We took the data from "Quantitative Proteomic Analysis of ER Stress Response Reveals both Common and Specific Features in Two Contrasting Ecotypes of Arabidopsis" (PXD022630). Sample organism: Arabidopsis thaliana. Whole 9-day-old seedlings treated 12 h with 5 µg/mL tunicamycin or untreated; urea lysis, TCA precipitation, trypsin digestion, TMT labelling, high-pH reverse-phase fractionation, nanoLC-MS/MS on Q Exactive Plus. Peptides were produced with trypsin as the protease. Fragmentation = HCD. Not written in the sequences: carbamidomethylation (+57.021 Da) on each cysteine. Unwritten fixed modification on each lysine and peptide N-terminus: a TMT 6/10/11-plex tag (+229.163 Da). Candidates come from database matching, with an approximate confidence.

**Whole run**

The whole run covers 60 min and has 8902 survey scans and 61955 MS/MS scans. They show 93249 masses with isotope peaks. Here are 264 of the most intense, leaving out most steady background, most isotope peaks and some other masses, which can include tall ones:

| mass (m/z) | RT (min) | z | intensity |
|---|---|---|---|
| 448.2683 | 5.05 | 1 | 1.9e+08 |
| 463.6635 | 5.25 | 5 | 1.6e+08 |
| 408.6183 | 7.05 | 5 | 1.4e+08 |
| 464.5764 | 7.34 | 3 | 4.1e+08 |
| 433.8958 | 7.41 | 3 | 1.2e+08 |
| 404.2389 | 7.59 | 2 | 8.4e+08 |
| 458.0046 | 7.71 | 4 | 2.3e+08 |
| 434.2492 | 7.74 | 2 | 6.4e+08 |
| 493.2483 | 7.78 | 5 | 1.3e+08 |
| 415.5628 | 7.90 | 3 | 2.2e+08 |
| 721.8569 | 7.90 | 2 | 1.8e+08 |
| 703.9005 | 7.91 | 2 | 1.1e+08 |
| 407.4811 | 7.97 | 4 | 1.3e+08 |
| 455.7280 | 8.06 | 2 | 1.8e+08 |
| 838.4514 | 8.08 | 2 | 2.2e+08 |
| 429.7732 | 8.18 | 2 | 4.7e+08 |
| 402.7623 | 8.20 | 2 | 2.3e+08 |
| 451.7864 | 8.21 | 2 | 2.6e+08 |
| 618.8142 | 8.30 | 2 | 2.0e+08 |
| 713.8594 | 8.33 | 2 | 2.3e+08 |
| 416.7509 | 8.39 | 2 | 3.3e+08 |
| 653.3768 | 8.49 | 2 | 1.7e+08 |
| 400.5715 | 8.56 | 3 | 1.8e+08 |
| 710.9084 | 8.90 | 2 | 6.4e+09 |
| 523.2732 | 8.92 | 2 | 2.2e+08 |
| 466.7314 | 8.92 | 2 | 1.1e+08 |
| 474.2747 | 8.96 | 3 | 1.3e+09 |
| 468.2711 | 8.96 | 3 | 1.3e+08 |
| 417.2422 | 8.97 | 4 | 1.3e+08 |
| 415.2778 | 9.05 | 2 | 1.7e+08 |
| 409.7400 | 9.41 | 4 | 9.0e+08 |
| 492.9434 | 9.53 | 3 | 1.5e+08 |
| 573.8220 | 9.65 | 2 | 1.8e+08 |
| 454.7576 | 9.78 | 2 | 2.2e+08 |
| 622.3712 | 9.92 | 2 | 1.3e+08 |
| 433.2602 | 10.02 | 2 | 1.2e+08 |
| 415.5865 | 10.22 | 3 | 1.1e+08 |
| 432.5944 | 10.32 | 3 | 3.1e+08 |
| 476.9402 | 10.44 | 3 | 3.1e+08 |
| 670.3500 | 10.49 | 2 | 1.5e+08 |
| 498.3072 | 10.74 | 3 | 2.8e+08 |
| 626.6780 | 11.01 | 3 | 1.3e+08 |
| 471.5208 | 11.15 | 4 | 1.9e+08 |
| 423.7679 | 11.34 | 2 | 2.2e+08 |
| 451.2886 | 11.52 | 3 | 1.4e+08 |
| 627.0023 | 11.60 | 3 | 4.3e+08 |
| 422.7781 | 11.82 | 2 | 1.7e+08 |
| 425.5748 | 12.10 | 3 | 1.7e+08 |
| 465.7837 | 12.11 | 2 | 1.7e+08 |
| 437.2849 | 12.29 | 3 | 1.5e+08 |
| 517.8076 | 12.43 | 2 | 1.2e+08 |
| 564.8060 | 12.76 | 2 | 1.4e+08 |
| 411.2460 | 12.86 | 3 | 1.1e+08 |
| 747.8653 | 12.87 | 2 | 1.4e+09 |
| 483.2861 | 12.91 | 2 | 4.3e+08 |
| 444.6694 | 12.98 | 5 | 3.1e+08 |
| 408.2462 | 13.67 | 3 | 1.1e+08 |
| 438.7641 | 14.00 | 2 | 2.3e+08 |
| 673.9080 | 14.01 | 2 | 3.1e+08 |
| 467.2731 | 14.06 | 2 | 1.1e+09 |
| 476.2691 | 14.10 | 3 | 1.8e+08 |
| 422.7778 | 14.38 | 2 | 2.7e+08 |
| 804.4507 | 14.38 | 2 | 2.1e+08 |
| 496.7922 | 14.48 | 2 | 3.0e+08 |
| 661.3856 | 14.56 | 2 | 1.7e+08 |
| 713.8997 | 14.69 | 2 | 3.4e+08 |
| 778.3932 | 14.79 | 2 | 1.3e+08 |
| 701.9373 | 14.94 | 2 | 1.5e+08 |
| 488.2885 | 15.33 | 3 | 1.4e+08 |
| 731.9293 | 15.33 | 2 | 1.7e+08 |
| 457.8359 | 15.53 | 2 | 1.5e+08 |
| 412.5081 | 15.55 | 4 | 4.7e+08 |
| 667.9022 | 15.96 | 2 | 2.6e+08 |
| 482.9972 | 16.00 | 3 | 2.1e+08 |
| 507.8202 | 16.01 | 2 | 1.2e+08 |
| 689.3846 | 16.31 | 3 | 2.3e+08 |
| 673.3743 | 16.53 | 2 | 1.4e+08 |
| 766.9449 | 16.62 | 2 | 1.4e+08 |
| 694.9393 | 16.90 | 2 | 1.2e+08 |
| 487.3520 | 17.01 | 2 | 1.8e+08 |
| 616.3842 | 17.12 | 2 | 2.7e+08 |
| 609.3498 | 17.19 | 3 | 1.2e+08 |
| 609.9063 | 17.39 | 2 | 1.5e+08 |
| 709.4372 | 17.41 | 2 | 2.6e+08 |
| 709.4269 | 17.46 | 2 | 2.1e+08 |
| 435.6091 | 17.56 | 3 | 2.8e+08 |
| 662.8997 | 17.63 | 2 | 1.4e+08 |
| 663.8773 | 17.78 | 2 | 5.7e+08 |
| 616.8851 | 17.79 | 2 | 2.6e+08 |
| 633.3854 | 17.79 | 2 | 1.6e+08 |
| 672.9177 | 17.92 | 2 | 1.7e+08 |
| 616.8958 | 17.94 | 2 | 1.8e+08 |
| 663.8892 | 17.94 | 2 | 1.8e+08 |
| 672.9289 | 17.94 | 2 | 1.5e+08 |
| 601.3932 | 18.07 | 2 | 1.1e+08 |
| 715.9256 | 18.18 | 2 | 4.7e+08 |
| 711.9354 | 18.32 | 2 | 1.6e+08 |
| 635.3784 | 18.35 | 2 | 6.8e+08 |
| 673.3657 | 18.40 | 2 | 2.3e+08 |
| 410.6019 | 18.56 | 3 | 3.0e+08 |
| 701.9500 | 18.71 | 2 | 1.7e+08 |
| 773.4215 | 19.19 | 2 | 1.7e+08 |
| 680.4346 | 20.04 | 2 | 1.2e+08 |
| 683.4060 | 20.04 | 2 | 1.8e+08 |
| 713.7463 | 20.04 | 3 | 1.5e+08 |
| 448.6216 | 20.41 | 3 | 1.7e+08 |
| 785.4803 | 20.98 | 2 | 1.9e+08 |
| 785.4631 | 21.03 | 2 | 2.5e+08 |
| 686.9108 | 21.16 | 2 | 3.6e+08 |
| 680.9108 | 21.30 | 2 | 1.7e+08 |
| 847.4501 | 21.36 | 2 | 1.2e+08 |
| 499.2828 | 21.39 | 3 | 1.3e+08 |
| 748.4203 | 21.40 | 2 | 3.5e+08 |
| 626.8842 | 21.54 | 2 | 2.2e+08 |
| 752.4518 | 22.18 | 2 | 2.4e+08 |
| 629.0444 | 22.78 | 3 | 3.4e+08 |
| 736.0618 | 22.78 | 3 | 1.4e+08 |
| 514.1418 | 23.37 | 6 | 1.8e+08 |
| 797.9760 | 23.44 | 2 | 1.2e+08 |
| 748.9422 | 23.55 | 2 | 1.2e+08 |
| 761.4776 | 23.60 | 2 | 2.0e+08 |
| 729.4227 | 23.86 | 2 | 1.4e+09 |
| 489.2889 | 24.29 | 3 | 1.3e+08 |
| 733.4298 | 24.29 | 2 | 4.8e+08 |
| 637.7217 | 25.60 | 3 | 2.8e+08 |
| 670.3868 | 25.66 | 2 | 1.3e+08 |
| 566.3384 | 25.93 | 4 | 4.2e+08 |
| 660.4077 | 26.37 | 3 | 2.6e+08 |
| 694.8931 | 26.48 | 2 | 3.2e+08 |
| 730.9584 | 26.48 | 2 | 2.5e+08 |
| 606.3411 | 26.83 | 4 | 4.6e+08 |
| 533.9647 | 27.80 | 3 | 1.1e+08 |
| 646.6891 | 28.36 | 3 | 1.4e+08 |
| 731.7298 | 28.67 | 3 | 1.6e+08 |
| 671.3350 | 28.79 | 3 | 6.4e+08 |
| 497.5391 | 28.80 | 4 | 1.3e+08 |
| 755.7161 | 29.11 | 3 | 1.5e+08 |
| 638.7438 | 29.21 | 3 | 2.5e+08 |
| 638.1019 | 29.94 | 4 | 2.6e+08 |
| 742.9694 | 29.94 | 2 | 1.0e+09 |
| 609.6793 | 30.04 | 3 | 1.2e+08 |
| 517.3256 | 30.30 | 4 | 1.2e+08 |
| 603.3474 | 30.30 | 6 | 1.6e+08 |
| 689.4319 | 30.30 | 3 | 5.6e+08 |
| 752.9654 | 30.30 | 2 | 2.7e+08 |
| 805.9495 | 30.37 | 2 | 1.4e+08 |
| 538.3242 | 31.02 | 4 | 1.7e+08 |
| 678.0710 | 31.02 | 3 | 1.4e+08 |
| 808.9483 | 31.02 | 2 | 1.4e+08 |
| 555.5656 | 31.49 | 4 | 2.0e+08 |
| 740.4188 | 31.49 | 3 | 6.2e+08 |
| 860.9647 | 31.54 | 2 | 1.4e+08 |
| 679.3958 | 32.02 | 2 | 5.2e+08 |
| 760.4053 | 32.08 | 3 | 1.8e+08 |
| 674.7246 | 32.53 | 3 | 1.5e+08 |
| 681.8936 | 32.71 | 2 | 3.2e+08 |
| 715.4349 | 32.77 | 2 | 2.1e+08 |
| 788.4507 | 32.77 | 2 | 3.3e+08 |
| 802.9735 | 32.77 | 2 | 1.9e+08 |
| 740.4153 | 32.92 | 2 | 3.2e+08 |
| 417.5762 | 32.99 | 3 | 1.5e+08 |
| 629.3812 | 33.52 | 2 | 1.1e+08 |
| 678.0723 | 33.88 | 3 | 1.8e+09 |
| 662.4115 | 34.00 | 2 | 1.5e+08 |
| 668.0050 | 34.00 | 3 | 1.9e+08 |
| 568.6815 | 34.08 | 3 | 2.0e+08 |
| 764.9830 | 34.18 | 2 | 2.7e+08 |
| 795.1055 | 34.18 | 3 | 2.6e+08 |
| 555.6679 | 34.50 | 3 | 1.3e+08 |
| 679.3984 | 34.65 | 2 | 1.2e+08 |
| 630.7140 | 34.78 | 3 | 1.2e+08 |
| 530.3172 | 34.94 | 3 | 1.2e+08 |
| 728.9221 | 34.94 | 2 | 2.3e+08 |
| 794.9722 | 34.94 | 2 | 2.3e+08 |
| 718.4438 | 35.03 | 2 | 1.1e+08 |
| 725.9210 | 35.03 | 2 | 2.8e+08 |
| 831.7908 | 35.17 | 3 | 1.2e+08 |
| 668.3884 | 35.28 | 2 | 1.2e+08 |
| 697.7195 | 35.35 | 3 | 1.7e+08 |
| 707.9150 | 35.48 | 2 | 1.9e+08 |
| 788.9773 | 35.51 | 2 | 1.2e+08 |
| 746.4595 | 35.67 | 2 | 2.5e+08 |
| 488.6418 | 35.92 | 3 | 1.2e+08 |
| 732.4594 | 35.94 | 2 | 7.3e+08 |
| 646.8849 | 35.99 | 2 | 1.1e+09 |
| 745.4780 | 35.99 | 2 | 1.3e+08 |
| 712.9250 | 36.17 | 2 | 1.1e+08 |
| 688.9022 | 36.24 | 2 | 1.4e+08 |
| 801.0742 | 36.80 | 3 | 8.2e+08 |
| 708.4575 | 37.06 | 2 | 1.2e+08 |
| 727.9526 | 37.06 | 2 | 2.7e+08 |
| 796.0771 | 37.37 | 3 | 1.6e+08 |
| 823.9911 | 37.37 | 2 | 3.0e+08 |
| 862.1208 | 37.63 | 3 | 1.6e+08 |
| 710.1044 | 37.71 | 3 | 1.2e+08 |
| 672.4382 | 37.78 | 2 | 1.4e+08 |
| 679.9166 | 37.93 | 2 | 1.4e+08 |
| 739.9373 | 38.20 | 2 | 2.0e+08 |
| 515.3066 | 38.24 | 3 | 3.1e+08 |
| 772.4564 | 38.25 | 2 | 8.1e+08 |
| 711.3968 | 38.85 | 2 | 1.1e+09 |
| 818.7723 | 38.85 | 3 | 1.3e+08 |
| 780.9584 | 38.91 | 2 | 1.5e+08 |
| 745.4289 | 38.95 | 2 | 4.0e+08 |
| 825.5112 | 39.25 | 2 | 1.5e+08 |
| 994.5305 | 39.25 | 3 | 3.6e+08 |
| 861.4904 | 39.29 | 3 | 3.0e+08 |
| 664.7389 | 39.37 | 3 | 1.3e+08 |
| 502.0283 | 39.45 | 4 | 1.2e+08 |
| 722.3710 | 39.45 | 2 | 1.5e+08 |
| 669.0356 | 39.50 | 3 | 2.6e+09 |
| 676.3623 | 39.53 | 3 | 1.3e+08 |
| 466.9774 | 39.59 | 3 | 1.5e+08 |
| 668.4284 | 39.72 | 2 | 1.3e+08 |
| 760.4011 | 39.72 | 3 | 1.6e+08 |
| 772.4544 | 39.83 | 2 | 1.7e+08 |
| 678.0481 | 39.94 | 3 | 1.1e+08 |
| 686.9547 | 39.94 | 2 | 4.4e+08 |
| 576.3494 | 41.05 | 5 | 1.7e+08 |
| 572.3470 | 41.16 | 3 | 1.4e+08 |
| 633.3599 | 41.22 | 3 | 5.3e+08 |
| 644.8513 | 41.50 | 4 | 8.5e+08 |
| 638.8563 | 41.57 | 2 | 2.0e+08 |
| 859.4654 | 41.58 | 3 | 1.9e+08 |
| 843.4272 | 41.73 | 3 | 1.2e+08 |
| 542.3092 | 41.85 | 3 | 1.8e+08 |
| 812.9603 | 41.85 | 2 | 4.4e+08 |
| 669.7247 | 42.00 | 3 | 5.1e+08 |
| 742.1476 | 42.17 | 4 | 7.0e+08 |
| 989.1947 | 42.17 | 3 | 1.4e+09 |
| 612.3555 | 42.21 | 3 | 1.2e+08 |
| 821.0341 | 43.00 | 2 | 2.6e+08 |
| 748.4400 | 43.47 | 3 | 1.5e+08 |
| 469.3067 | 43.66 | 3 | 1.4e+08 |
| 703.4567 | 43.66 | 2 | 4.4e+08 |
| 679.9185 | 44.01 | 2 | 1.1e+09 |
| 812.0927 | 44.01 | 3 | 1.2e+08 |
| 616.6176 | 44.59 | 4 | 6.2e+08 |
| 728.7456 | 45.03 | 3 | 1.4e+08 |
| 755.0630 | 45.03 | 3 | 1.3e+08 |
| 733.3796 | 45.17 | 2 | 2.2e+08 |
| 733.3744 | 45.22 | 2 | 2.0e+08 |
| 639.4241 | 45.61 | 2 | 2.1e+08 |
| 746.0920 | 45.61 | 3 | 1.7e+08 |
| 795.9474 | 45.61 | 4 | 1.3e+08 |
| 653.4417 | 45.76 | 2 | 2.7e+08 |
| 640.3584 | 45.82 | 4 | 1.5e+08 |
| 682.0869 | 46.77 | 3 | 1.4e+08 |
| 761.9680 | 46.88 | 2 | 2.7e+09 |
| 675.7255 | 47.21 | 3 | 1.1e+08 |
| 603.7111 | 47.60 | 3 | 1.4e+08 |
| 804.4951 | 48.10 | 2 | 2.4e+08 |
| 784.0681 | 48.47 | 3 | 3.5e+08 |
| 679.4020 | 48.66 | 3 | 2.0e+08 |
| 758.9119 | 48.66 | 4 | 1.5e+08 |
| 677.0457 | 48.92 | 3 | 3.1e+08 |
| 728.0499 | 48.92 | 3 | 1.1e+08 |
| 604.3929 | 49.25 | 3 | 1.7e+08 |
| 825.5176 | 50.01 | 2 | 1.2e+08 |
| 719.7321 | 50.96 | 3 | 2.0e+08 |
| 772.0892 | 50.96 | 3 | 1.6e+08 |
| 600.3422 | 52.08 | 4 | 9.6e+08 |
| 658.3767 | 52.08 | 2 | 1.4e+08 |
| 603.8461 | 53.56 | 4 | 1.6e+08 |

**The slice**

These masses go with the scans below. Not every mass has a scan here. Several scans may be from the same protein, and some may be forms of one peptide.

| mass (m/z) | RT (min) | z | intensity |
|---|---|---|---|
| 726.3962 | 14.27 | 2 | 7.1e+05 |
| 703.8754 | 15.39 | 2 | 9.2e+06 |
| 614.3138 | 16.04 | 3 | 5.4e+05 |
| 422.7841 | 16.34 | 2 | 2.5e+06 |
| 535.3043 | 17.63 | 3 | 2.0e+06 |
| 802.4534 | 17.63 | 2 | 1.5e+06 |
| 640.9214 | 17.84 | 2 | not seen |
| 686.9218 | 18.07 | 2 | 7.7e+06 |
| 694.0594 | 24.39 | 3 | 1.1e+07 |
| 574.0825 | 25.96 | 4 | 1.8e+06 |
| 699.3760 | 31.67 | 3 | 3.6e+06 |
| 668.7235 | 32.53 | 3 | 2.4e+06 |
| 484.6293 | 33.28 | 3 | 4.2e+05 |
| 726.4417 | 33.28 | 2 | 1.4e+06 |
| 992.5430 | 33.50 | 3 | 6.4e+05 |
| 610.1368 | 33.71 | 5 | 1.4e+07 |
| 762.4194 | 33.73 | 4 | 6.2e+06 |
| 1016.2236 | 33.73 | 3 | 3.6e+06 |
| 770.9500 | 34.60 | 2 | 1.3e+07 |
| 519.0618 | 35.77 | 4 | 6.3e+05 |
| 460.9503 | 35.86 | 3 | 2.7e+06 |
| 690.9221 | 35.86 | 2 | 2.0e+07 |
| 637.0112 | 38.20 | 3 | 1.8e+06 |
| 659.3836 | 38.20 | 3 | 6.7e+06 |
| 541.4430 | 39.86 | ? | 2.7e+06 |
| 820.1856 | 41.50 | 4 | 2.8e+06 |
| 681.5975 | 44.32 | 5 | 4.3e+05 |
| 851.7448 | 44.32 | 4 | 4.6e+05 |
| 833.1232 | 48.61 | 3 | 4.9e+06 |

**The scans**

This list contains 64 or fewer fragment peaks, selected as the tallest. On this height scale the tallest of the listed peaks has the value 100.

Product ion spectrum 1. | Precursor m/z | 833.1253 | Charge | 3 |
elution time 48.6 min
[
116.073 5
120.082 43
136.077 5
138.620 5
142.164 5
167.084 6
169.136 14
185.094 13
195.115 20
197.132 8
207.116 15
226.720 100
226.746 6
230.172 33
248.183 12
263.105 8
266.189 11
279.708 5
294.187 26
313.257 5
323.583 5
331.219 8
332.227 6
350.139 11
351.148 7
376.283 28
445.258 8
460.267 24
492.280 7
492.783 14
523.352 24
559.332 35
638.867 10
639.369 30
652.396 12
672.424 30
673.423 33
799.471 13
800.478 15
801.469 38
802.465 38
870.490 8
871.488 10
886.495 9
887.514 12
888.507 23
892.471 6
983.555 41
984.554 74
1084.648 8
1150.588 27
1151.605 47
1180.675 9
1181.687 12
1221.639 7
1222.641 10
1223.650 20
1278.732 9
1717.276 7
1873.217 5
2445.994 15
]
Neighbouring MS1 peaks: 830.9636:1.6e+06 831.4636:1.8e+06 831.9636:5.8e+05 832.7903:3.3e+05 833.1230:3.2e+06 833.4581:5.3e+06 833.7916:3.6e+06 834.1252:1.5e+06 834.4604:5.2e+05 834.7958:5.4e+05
Possible peptides:
1. TEVLESFDAPPVPSFEFK: almost certain
Source protein: Mitochondrial import inner membrane translocase subunit TIM17-2 (TIM17-2, Q9SP35)
Fragment matches: 120.08 Imm-F | 230.17 intact tag | 294.19 int PPV | 331.22 b1 | 350.14 int SFD | 376.28 y1 | 460.27 b2 | 492.28 y6++ | 523.35 y2 | 559.33 b3 | 638.87 y9++ | 652.40 y3 | 672.42 b4 | 799.47 y4 | 801.47 b5 | 802.47 b5 13C | 870.49 b6-H2O | 886.50 y5 | 888.51 b6 | 983.56 y6 | 1150.59 b8 | 1221.64 b9 | 1222.64 b9 13C

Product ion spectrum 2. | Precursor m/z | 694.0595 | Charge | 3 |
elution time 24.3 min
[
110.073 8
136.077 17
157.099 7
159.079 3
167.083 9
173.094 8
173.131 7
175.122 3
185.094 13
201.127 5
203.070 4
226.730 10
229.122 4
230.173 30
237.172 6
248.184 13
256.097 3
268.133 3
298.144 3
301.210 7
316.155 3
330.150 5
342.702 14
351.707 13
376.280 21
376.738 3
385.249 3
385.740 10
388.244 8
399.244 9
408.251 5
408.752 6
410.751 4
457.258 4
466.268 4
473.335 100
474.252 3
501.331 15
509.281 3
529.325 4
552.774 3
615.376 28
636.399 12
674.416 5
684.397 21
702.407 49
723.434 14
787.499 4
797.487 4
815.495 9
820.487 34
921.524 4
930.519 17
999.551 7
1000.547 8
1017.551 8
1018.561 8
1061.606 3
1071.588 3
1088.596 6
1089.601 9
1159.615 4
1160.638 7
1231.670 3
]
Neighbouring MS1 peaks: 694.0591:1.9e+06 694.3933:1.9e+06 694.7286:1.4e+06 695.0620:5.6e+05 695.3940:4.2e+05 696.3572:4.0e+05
Possible peptides: unidentified

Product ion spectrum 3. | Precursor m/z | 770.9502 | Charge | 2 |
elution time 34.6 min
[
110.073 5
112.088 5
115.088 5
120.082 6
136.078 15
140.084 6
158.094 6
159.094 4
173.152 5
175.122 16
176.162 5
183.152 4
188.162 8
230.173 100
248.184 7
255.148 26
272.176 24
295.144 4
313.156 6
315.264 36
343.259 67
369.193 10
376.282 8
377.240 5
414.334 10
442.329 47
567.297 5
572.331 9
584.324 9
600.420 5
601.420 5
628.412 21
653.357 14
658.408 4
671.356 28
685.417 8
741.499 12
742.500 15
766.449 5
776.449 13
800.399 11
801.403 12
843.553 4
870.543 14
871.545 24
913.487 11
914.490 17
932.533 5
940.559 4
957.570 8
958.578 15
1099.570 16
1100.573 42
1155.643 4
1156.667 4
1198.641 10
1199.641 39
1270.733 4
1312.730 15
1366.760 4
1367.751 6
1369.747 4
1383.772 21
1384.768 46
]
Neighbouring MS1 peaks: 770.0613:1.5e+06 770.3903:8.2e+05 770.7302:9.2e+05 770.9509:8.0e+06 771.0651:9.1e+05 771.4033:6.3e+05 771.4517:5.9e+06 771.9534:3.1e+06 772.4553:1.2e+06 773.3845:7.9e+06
Possible peptides:
1. LVWLESPTNPR: almost certain
Source protein: Cystathionine beta-lyase, chloroplastic (At3g57050, P53780)
Fragment matches: 112.09 Imm-R-NH3 | 158.09 y1-NH3 | 159.09 Imm-W | 175.12 y1 | 230.17 intact tag | 255.15 y2-NH3 | 272.18 y2 | 295.14 int PTN-H2O | 313.16 int PTN | 315.26 a1 | 343.26 b1 | 369.19 y3-NH3 | 414.33 a2 | 442.33 b2 | 567.30 y5-NH3 | 584.32 y5 | 600.42 a3 | 628.41 b3 | 671.36 y6 | 741.50 b4 | 800.40 y7 | 870.54 b5 | 913.49 y8 | 957.57 b6 | 1099.57 y9 | 1198.64 y10

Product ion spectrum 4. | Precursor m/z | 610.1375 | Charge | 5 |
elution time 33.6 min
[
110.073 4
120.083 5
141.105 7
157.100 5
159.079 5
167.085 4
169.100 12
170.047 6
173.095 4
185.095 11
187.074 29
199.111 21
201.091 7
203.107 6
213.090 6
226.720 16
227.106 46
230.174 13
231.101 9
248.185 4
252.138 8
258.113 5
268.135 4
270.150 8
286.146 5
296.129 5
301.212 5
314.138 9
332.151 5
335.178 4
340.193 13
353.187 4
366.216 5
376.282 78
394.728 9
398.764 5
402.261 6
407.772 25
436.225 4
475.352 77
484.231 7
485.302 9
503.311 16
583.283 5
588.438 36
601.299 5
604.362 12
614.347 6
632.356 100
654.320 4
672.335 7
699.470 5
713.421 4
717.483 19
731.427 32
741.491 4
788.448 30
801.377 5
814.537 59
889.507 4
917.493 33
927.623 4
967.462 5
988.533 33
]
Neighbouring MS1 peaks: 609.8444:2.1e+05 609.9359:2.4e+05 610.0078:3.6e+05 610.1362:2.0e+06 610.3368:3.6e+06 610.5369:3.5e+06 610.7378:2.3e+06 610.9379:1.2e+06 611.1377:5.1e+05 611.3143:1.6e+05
Possible peptides:
1. ATTEVGEAPATTTEAETTELPEIVK: almost certain
Source protein: Protein CURVATURE THYLAKOID 1B, chloroplastic (CURT1B, Q8LCA1)
Fragment matches: 141.11 int AP-CO | 157.10 int VG | 159.08 int GE-CO | 169.10 int AP | 173.10 int AT | 185.10 int TT-H2O | 187.07 int GE | 199.11 int PE-CO | 201.09 int EA | 203.11 int TT | 213.09 int TE-H2O | 227.11 int PE | 230.17 intact tag | 231.10 int TE | 252.14 int PAT-H2O | 258.11 int GEA | 268.14 int EVG-H2O | 270.15 int PAT | 286.15 int EVG | 301.21 b1 | 314.14 int TTE-H2O | 332.15 int TTE | 340.19 int ELP | 376.28 y1 | 398.76 y5-H2O++ | 402.26 b2 | 407.77 y5++ | 475.35 y2 | 485.30 b3-H2O | 503.31 b3 | 588.44 y3 | 601.30 int PATTTE | 604.36 a4 | 614.35 b4-H2O | 632.36 b4 | 699.47 y4-H2O | 713.42 b5-H2O | 717.48 y4 | 731.43 b5 | 788.45 b6 | 814.54 y5 | 889.51 a7 | 917.49 b7 | 927.62 y6 | 988.53 b8

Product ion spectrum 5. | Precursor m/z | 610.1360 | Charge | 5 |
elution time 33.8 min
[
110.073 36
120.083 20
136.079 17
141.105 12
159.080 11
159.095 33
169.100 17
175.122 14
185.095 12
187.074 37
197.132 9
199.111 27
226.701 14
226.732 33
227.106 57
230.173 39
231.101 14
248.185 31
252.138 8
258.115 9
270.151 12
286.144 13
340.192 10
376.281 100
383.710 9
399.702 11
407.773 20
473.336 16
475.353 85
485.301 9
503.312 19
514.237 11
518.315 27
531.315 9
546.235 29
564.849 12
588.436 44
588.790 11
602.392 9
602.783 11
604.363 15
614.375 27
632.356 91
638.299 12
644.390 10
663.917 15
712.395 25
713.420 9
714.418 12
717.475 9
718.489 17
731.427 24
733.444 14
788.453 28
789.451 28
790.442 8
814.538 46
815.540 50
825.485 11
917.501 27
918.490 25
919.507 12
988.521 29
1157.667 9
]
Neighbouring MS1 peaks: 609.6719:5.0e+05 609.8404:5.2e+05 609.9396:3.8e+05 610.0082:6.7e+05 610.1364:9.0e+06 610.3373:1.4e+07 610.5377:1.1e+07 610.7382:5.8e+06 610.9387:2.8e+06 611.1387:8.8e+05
The same precursor as scan 4 and at about the same time. Shared peaks include scan 4's b7, b8, y1, y2, y3, y4, y5 and y5++.
Possible peptides:
1. ATTEVGEAPATTTEAETTELPEIVK: almost certain
Source protein: Protein CURVATURE THYLAKOID 1B, chloroplastic (CURT1B, Q8LCA1)
Fragment matches: 230.17 intact tag | 252.14 int PAT-H2O | 258.12 int GEA | 270.15 int PAT | 286.14 int EVG | 340.19 int ELP | 376.28 y1 | 407.77 y5++ | 475.35 y2 | 485.30 b3-H2O | 503.31 b3 | 588.44 y3 | 604.36 a4 | 632.36 b4 | 713.42 b5-H2O | 717.48 y4 | 731.43 b5 | 788.45 b6 | 789.45 b6 13C | 790.44 b6 13C2 | 814.54 y5 | 917.50 b7 | 918.49 b7 13C | 919.51 b7 13C2 | 988.52 b8

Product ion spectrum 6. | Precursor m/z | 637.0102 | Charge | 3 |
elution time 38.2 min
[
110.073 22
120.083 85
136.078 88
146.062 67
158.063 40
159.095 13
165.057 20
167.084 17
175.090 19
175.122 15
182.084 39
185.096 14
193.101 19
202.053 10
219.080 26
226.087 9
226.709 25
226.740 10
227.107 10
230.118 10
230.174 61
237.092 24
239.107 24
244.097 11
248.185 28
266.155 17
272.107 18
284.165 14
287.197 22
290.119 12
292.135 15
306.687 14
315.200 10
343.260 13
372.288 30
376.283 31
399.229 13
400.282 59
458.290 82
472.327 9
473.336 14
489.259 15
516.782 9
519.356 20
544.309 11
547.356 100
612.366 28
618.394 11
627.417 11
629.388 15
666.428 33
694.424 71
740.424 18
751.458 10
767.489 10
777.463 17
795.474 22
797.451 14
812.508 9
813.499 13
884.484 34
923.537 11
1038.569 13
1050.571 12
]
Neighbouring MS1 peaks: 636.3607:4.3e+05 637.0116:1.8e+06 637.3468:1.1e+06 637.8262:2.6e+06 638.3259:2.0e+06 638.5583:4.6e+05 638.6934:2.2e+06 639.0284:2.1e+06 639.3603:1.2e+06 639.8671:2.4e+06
Possible peptides:
1. IDPGQGSPSVVYQLGY: almost certain
Source protein: Transmembrane 9 superfamily member 9 (TMN9, Q9C5N2)
Fragment matches: 136.08 Imm-Y | 182.08 y1 | 230.17 intact tag | 239.11 y2 | 266.16 int PSV-H2O | 284.17 int PSV | 343.26 b1 | 458.29 b2 | 612.37 b4 | 740.42 b5 | 797.45 b6 | 884.48 b7

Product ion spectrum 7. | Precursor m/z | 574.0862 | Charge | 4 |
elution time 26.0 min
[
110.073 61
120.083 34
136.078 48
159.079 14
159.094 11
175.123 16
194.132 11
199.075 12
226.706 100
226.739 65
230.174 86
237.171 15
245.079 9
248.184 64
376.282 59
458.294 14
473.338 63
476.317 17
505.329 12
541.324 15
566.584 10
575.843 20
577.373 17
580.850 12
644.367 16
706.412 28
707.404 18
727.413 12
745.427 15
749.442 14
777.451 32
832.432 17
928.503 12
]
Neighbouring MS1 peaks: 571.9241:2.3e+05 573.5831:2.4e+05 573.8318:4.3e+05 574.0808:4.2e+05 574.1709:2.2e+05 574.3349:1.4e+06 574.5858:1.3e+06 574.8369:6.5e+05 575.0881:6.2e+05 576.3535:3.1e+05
Possible peptides: unassigned

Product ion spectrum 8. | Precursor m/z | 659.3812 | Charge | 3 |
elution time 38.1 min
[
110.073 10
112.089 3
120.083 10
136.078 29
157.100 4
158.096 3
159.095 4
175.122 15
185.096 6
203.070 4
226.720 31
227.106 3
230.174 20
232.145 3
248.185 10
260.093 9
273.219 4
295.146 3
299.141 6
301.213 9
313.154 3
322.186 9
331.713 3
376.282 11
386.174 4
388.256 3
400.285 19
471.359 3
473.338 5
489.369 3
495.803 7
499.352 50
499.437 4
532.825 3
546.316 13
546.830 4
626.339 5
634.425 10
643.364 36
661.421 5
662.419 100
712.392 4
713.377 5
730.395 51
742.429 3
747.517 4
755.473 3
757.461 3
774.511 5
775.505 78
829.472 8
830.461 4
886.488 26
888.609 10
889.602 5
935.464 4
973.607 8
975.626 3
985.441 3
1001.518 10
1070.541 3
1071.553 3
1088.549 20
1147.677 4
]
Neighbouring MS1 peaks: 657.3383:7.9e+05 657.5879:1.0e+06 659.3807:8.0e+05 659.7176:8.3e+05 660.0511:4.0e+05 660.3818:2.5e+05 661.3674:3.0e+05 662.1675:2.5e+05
Possible peptides:
1. AVVYLISDGVSPSNIGR: almost certain
Source protein: Alanine--tRNA ligase, chloroplastic/mitochondrial (EMB86, Q9FFC7)
Fragment matches: 112.09 Imm-R-NH3 | 136.08 Imm-Y | 157.10 int GV | 158.10 y1-NH3 | 175.12 y1 | 185.10 int SP | 203.07 int SD | 230.17 intact tag | 232.15 y2 | 260.09 int SDG | 273.22 a1 | 299.14 int PSN | 301.21 b1 | 322.19 y6++ | 386.17 int SPSN | 400.29 b2 | 471.36 a3 | 499.35 b3 | 626.34 y6-NH3 | 634.43 a4 | 643.36 y6 | 662.42 b4 | 712.39 y7-H2O | 713.38 y7-NH3 | 730.40 y7 | 747.52 a5 | 775.51 b5 | 829.47 y8 | 830.46 y8 13C | 886.49 y9 | 975.63 b7 | 1001.52 y10 | 1070.54 y11-H2O | 1071.55 y11-H2O 13C | 1088.55 y11 | 1147.68 b9

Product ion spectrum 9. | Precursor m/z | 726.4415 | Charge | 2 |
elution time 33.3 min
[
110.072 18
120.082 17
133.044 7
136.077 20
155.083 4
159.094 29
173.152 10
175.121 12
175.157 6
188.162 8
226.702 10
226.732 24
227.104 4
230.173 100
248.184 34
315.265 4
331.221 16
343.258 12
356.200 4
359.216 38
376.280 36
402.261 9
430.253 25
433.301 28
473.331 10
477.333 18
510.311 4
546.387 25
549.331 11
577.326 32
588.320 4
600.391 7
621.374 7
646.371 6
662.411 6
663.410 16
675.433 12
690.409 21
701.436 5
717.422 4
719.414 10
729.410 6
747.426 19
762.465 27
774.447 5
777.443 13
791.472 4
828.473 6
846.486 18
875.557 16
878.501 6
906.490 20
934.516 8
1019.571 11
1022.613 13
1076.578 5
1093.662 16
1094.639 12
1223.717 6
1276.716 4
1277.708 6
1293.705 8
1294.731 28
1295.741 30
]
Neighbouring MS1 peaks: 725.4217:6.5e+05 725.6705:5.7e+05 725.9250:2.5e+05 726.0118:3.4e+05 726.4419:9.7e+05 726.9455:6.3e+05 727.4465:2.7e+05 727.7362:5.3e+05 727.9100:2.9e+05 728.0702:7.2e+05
Possible peptides:
1. EAFLSELGK: almost certain
Source protein: Rrp15p protein (MIF21.13, F4K087)
Fragment matches: 120.08 Imm-F | 230.17 intact tag | 331.22 a1 | 359.22 b1 | 376.28 y1 | 402.26 a2 | 430.25 b2 | 433.30 y2 | 546.39 y3 | 549.33 a3 | 577.33 b3 | 662.41 a4 | 675.43 y4 | 690.41 b4 | 717.42 p-H2O++ | 762.47 y5 | 777.44 b5 | 875.56 y6 | 878.50 a6 | 906.49 b6 | 1019.57 b7 | 1022.61 y7 | 1076.58 b8 | 1093.66 y8

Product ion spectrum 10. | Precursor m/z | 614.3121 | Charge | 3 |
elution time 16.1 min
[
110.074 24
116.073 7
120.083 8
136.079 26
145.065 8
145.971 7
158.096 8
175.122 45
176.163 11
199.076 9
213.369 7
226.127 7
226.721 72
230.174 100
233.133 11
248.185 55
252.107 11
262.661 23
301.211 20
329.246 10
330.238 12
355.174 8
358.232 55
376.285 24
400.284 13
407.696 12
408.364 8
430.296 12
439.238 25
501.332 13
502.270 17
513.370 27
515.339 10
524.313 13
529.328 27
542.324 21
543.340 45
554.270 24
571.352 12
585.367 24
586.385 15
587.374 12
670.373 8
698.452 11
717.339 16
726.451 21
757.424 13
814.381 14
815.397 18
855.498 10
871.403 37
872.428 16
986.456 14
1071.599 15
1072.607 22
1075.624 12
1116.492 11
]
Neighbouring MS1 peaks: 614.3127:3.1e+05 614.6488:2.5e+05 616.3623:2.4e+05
Possible peptides:
1. QPSAIEN[Deamidated]GPYDYTR: highly likely
Source protein: Cystathionine beta-lyase, chloroplastic (At3g57050, P53780)
Fragment matches: 136.08 Imm-Y | 158.10 y1-NH3 | 175.12 y1 | 230.17 intact tag | 330.24 a1 | 358.23 b1 | 407.70 y6++ | 439.24 y3 | 524.31 b3-H2O | 542.32 b3 | 554.27 y4 | 698.45 a5 | 717.34 y5 | 726.45 b5 | 814.38 y6 | 855.50 b6 | 871.40 y7 | 986.46 y8

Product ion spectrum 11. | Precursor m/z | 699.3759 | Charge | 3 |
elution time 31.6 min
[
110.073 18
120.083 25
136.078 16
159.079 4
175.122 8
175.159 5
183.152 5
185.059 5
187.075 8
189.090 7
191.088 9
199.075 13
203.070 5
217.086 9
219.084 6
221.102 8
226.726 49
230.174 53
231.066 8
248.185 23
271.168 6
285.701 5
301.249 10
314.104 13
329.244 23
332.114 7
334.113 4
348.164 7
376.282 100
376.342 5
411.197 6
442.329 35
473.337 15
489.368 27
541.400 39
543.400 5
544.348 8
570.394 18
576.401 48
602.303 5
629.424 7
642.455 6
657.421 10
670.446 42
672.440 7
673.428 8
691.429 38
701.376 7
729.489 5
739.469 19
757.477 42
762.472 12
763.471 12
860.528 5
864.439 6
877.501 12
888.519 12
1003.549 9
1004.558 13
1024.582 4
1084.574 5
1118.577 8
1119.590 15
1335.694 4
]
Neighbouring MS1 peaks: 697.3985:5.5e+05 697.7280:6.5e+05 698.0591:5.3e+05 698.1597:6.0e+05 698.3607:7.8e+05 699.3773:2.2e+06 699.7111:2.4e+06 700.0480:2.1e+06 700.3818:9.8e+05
Possible peptides:
1. VLVESMDDTDADSLK: almost certain
Source protein: Alanine--tRNA ligase, chloroplastic/mitochondrial (EMB86, Q9FFC7)
Fragment matches: 159.08 int DA-CO | 185.06 int DS-H2O | 187.08 int DA | 189.09 int ES-CO | 191.09 int SM-CO | 199.08 int ES-H2O | 203.07 int DS | 217.09 int ES | 219.08 int SM | 230.17 intact tag | 231.07 int DD | 301.25 a1 | 314.10 int DDT-H2O | 329.24 b1 | 332.11 int DDT | 334.11 int SMD | 376.28 y1 | 442.33 b2 | 489.37 y2 | 541.40 b3 | 576.40 y3 | 642.46 a4 | 670.45 b4 | 673.43 y4-H2O | 691.43 y4 | 729.49 a5 | 739.47 b5-H2O | 757.48 b5 | 762.47 y5 | 860.53 a6 | 877.50 y6 | 888.52 b6 | 1003.55 b7 | 1118.58 b8

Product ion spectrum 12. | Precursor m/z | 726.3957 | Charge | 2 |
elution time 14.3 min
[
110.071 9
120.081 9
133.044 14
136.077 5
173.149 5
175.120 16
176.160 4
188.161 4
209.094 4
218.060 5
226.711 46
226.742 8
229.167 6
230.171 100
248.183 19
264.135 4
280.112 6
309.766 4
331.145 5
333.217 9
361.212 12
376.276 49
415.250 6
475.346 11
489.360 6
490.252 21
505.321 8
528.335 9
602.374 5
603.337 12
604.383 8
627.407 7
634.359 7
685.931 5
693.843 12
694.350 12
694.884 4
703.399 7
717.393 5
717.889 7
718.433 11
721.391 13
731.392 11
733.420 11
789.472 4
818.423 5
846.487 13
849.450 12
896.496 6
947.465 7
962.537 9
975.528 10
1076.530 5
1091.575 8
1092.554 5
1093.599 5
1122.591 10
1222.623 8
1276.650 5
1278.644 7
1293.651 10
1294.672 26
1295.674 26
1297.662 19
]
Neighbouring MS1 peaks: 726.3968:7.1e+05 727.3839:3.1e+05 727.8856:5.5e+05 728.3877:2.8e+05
Possible peptides:
1. MELQSEEK: highly likely
Source protein: hypothetical protein (AT9943_LOCUS5893, A0A7G2E6Y4)
Fragment matches: 230.17 intact tag | 333.22 a1 | 361.21 b1 | 376.28 y1 | 490.25 b2 | 505.32 y2 | 603.34 b3 | 634.36 y3 | 703.40 a4 | 717.39 p-H2O++ | 717.89 p-NH3++ | 721.39 y4 | 731.39 b4 | 818.42 b5 | 849.45 y5 | 947.47 b6 | 962.54 y6 | 1076.53 b7 | 1091.58 y7

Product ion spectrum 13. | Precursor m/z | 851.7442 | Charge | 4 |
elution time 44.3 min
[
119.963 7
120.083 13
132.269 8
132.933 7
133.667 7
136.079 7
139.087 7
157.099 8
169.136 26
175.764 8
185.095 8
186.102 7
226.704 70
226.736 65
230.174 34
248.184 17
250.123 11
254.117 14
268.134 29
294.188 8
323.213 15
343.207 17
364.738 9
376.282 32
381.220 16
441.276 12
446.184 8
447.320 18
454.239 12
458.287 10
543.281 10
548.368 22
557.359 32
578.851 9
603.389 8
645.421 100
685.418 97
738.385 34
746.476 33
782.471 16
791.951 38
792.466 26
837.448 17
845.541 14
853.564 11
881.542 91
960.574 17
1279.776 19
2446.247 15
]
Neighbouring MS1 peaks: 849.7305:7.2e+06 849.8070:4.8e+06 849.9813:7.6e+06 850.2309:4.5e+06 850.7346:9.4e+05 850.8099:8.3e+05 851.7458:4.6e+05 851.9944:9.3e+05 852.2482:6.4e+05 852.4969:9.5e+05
Possible peptides:
1. DLVQPVPSTLPSSVTAPPVSELDVTPTAK: almost certain
Source protein: Protein SGT1 homolog A (SGT1A, Q9SUR9)
Fragment matches: 157.10 int PS-CO | 185.10 int PS | 230.17 intact tag | 294.19 int PVP | 323.21 y4++ | 364.74 y5-H2O++ | 376.28 y1 | 381.22 int PVPS | 447.32 y2 | 458.29 b2 | 543.28 int PSSVTA | 548.37 y3 | 557.36 b3 | 645.42 y4 | 685.42 b4 | 746.48 y5 | 782.47 b5 | 791.95 y13++ | 792.47 y13++ 13C | 845.54 y6 | 881.54 b6 | 960.57 y7 | 1279.78 b10

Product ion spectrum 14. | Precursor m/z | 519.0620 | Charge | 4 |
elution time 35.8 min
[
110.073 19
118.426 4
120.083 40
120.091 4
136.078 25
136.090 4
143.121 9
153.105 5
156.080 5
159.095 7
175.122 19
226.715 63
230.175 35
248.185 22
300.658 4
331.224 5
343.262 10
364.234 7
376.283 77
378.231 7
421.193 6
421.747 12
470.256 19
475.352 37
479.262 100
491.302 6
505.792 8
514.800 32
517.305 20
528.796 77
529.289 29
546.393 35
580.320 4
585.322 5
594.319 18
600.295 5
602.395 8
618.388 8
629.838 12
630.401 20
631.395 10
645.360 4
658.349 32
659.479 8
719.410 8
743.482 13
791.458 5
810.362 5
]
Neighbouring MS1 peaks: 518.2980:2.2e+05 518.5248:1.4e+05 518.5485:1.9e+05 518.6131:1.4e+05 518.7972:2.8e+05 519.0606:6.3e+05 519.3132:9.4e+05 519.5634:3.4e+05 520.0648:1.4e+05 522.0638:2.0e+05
Possible peptides:
1. FIAGHSDVMAGVLAVK: almost certain
Source protein: Cystathionine beta-lyase, chloroplastic (At3g57050, P53780)
Fragment matches: 110.07 Imm-H | 120.08 Imm-F | 230.18 intact tag | 376.28 y1 | 378.23 b5++ | 421.75 b6++ | 470.26 b7-H2O++ | 475.35 y2 | 479.26 b7++ | 514.80 p-NH3++++ | 528.80 b8++ | 529.29 b8++ 13C | 546.39 y3 | 594.32 b9++ | 618.39 b4 | 629.84 b10++ | 658.35 b11++ | 659.48 y4

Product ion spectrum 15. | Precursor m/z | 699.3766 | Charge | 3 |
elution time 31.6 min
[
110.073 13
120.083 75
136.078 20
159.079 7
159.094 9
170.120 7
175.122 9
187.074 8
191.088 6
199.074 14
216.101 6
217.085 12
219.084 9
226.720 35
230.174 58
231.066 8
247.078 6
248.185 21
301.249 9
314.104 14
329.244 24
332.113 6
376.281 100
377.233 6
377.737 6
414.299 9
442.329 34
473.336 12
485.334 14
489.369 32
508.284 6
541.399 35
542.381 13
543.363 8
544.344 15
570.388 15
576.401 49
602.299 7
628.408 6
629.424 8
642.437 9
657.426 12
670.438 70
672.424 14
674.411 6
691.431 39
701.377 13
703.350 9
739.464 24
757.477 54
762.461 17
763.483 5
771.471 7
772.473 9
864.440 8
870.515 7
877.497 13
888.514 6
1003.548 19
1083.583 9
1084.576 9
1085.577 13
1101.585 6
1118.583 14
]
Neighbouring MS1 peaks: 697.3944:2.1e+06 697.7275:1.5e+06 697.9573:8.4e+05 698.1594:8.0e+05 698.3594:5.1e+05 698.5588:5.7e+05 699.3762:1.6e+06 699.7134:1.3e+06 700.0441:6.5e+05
Same precursor as scan 11 and at about the same time. The peaks in common include scan 11's b7, b8, y1, y2, y3, y4, y5 and y6.
Possible peptides:
1. VLVESMDDTDADSLK: almost certain
Source protein: Alanine--tRNA ligase, chloroplastic/mitochondrial (EMB86, Q9FFC7)
Fragment matches: 159.08 int DA-CO | 187.07 int DA | 191.09 int SM-CO | 199.07 int ES-H2O | 217.09 int ES | 219.08 int SM | 230.17 intact tag | 231.07 int DD | 247.08 int MD | 301.25 a1 | 314.10 int DDT-H2O | 329.24 b1 | 332.11 int DDT | 376.28 y1 | 442.33 b2 | 489.37 y2 | 541.40 b3 | 576.40 y3 | 670.44 b4 | 691.43 y4 | 739.46 b5-H2O | 757.48 b5 | 762.46 y5 | 870.52 b6-H2O | 877.50 y6 | 888.51 b6 | 1003.55 b7 | 1118.58 b8

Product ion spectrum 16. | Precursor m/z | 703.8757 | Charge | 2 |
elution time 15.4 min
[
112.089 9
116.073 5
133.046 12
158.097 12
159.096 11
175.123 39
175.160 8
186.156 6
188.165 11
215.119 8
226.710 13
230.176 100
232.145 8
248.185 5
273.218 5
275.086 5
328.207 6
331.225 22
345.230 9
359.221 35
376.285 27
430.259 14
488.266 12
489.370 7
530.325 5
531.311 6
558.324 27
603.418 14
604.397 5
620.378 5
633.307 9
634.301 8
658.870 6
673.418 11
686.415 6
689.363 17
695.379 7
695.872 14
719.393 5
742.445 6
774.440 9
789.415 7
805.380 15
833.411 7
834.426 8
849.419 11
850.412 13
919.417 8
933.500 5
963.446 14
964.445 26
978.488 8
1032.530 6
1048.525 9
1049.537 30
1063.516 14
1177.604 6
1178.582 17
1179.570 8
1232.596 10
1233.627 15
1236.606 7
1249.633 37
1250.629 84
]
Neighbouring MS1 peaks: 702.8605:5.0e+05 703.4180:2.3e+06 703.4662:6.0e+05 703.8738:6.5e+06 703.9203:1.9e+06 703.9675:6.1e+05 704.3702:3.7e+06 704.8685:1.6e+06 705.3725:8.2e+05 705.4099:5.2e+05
Possible peptides:
1. EAQMCNVLGR: almost certain
Source protein: Transmembrane 9 superfamily member 9 (TMN9, Q9C5N2)
Fragment matches: 112.09 Imm-R-NH3 | 133.05 Imm-C(cam) | 158.10 y1-NH3 | 175.12 y1 | 215.12 y2-NH3 | 230.18 intact tag | 232.15 y2 | 328.21 y3-NH3 | 331.23 a1 | 345.23 y3 | 359.22 b1 | 430.26 b2 | 530.33 a3 | 558.32 b3 | 689.36 b4 | 849.42 y7 | 963.45 b6 | 1048.53 y9 | 1232.60 b9

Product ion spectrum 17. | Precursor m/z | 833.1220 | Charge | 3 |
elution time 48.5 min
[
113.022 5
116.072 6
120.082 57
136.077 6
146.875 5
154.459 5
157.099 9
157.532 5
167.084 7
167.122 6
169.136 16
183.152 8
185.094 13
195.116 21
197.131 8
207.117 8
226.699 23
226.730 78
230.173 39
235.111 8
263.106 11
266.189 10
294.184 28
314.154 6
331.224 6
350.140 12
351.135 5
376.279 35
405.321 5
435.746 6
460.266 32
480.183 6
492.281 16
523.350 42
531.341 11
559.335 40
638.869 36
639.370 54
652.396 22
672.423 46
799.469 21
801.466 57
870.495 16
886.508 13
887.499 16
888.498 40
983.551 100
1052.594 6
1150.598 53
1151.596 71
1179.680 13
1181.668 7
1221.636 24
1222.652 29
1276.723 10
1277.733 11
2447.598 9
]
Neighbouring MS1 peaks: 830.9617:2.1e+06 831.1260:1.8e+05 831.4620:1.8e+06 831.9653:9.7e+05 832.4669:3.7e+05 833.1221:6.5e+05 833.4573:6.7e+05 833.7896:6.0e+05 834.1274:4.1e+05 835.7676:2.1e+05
The same precursor as scan 1 and at about the same time. The peaks in common include scan 1's y1, y2, y3, y4, y5, y6, y6++ and y9++.
Possible peptides:
1. TEVLESFDAPPVPSFEFK: almost certain
Source protein: Mitochondrial import inner membrane translocase subunit TIM17-2 (TIM17-2, Q9SP35)
Fragment matches: 120.08 Imm-F | 157.10 int PS-CO | 167.08 int PS-H2O | 167.12 int PP-CO | 169.14 int PV-CO | 185.09 int PS | 195.12 int PP | 197.13 int PV | 207.12 int SF-CO | 230.17 intact tag | 235.11 int SF | 263.11 int FD | 294.18 int PPV | 331.22 b1 | 350.14 int SFD | 376.28 y1 | 460.27 b2 | 492.28 y6++ | 523.35 y2 | 531.34 a3 | 559.34 b3 | 638.87 y9++ | 639.37 y9++ 13C | 652.40 y3 | 672.42 b4 | 799.47 y4 | 801.47 b5 | 870.50 b6-H2O | 886.51 y5 | 888.50 b6 | 983.55 y6 | 1150.60 b8 | 1151.60 b8 13C | 1179.68 y8 | 1221.64 b9 | 1222.65 b9 13C | 1276.72 y9 | 1277.73 y9 13C

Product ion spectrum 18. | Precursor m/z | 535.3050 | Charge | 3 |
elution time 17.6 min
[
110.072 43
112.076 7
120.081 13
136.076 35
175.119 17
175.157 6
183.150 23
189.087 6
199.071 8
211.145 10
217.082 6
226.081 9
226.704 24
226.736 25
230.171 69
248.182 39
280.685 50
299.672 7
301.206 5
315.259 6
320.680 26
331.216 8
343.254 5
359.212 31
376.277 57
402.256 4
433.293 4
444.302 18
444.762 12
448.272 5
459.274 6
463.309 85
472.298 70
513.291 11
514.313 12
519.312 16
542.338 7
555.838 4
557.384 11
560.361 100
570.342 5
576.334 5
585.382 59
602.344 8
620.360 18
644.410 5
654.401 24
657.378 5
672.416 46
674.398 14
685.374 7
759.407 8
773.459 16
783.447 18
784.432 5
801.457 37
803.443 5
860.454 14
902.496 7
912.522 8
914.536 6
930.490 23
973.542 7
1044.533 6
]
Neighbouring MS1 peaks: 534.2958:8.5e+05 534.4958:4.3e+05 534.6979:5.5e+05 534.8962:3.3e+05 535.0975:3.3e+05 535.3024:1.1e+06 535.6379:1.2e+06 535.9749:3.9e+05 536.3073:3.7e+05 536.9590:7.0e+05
Possible peptides:
1. ELLSEENPSK: highly likely
Source protein: 1-aminocyclopropane-1-carboxylate oxidase homolog 6 (At1g04350, P93824)
Fragment matches: 189.09 int SE-CO | 199.07 int SE-H2O | 217.08 int SE | 230.17 intact tag | 280.69 y3++ | 331.22 a1 | 359.21 b1 | 376.28 y1 | 444.30 a2 | 463.31 y2 | 472.30 b2 | 557.38 a3 | 560.36 y3 | 585.38 b3 | 644.41 a4 | 654.40 b4-H2O | 657.38 y4-NH3 | 672.42 b4 | 674.40 y4 | 773.46 a5 | 783.45 b5-H2O | 801.46 b5 | 803.44 y5 | 902.50 a6 | 930.49 b6 | 1044.53 b7

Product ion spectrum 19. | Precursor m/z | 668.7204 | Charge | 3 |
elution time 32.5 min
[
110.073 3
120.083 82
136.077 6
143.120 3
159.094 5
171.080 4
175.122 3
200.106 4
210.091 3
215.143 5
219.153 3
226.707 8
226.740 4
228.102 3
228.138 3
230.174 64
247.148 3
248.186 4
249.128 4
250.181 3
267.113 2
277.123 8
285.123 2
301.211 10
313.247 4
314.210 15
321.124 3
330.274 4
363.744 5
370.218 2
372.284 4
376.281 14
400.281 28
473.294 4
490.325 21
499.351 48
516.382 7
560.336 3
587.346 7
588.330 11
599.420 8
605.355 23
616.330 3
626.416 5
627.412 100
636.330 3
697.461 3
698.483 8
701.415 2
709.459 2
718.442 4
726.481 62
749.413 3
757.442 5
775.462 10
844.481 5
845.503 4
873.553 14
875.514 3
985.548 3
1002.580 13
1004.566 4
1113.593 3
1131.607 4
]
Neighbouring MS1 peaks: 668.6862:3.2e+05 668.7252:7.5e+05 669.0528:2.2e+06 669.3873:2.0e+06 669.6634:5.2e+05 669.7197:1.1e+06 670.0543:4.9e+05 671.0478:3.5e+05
Possible peptides: no reliable match

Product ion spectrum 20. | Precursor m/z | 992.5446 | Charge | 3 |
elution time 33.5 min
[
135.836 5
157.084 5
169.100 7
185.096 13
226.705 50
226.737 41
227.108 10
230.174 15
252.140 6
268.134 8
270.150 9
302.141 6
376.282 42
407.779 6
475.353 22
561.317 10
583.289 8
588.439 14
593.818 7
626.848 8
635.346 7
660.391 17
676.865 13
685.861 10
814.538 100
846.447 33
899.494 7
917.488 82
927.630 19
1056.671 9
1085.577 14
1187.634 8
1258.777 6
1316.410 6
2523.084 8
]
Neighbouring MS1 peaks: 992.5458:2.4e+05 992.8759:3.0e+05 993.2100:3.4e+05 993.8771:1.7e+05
Relative to scan 5, the neutral mass is about 71.03 Da lighter. Shared peaks include that scan's y1, y2, y3, y5 and y5++. Moved by the same mass: scan 5's b4 to 561.32 (b3 here), b5 to 660.39 (b4 here), b8 to 917.49 (b7 here).
Possible peptides:
1. TTEVGEAPATTTEAETTELPEIVK: almost certain
Source protein: Protein CURVATURE THYLAKOID 1B, chloroplastic (CURT1B, Q8LCA1)
Fragment matches: 169.10 int AP | 227.11 int PE | 230.17 intact tag | 252.14 int PAT-H2O | 270.15 int PAT | 302.14 int TEA | 376.28 y1 | 407.78 y5++ | 475.35 y2 | 561.32 b3 | 588.44 y3 | 660.39 b4 | 814.54 y5 | 846.45 b6 | 899.49 b7-H2O | 917.49 b7 | 927.63 y6 | 1056.67 y7 | 1085.58 b9 | 1258.78 y9

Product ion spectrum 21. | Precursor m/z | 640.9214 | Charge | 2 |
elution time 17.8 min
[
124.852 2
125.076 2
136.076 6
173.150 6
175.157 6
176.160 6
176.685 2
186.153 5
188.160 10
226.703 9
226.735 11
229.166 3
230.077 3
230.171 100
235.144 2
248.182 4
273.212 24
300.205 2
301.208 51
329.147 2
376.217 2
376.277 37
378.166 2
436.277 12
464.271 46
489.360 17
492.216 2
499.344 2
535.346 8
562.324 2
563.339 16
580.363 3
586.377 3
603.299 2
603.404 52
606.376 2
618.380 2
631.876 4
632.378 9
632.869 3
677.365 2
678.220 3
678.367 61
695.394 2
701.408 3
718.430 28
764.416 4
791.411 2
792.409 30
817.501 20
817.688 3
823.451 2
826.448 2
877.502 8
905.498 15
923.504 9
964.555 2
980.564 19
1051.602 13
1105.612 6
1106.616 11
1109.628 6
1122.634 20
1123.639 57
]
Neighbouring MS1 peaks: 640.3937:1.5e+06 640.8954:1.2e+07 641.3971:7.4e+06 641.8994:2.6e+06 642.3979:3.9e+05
Possible peptides: no peptide assigned
Part of the spectrum fits: AYVDNLK/2 at m/z 640.89, with 376.28 y1 | 464.27 b2 | 489.36 y2 | 563.34 b3 | 603.40 y3 | 678.37 b4 | 718.43 y4 | 792.41 b5 | 817.50 y5 | 905.50 b6 | 980.56 y6

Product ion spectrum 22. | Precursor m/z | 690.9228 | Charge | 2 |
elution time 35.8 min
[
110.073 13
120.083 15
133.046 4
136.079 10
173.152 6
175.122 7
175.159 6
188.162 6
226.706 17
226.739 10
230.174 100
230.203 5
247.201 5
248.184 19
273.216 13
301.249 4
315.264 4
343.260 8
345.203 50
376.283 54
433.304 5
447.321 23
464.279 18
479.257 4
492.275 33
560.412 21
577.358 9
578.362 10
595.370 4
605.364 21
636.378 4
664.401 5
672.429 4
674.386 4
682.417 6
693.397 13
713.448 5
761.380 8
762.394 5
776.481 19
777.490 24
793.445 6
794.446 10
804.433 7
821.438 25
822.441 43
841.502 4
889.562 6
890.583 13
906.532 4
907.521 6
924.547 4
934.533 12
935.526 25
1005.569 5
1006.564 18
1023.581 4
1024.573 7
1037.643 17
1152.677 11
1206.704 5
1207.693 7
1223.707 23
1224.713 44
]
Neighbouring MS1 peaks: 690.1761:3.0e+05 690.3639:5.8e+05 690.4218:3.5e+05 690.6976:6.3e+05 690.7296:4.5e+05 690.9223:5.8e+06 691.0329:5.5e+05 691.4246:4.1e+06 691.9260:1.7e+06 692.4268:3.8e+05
Possible peptides:
1. DFLSELAK: almost certain
Source protein: pyruvate decarboxylase (AXX17_At5g54090, A0A178UD85)
Fragment matches: 120.08 Imm-F | 230.17 intact tag | 345.20 b1 | 376.28 y1 | 447.32 y2 | 464.28 a2 | 492.28 b2 | 560.41 y3 | 577.36 a3 | 605.36 b3 | 672.43 y4-NH3 | 674.39 b4-H2O | 682.42 p-NH3++ | 776.48 y5 | 793.45 a5 | 821.44 b5 | 889.56 y6 | 906.53 a6 | 934.53 b6 | 1005.57 b7

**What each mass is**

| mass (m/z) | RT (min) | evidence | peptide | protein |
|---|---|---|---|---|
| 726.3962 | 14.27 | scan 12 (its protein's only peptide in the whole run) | MELQSEEK | hypothetical protein (A0A7G2E6Y4) (rests on one peptide) |
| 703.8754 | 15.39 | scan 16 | EAQMCNVLGR | TMN9 |
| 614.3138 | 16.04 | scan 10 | QPSAIEN[Deamidated]GPYDYTR | At3g57050 |
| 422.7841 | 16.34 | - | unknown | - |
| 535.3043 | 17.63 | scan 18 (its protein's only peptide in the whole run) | ELLSEENPSK | At1g04350 (rests on one peptide) |
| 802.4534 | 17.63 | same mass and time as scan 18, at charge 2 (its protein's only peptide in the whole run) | ELLSEENPSK | At1g04350 (rests on one peptide) |
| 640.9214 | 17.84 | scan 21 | unknown | - |
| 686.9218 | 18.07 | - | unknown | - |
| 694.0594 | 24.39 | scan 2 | unknown | - |
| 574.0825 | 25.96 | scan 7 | unknown | - |
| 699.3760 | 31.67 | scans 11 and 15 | VLVESMDDTDADSLK | EMB86 |
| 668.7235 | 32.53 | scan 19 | unknown | - |
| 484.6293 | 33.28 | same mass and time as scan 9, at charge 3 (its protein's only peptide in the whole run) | EAFLSELGK | MIF21.13 (rests on one peptide) |
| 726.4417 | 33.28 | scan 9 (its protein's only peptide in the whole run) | EAFLSELGK | MIF21.13 (rests on one peptide) |
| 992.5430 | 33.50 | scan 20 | TTEVGEAPATTTEAETTELPEIVK | CURT1B |
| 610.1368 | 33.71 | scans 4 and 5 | ATTEVGEAPATTTEAETTELPEIVK | CURT1B |
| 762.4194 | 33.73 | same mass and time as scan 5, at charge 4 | ATTEVGEAPATTTEAETTELPEIVK | CURT1B |
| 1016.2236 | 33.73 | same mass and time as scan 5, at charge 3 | ATTEVGEAPATTTEAETTELPEIVK | CURT1B |
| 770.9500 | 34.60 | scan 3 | LVWLESPTNPR | At3g57050 |
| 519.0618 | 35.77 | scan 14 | FIAGHSDVMAGVLAVK | At3g57050 |
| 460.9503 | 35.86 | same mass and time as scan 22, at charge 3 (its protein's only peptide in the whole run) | DFLSELAK | pyruvate decarboxylase (A0A178UD85) (rests on one peptide) |
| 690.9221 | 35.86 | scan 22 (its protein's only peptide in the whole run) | DFLSELAK | pyruvate decarboxylase (A0A178UD85) (rests on one peptide) |
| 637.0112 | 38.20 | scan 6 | IDPGQGSPSVVYQLGY | TMN9 |
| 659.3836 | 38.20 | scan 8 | AVVYLISDGVSPSNIGR | EMB86 |
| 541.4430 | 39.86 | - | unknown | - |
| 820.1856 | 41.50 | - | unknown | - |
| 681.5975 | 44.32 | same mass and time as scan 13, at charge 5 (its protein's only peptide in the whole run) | DLVQPVPSTLPSSVTAPPVSELDVTPTAK | SGT1A (rests on one peptide) |
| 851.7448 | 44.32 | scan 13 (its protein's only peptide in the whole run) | DLVQPVPSTLPSSVTAPPVSELDVTPTAK | SGT1A (rests on one peptide) |
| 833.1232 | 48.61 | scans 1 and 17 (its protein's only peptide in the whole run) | TEVLESFDAPPVPSFEFK | TIM17-2 (rests on one peptide) |

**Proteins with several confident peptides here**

- Scans 3, 10 and 14: 3 peptides of Cystathionine beta-lyase, chloroplastic (At3g57050, P53780). These scans cover residues 116-129, 220-230 and 279-294 of its 464 residues.
- Scans 4, 5 and 20: 2 peptides of Protein CURVATURE THYLAKOID 1B, chloroplastic (CURT1B, Q8LCA1). These scans cover residues 64-88 of its 174 residues.
- Scans 6 and 16: 2 peptides of Transmembrane 9 superfamily member 9 (TMN9, Q9C5N2). These scans cover residues 100-109 and 146-161 of its 644 residues.
- Scans 8, 11 and 15: 2 peptides of Alanine--tRNA ligase, chloroplastic/mitochondrial (EMB86, Q9FFC7). These scans cover residues 355-371 and 868-882 of its 978 residues.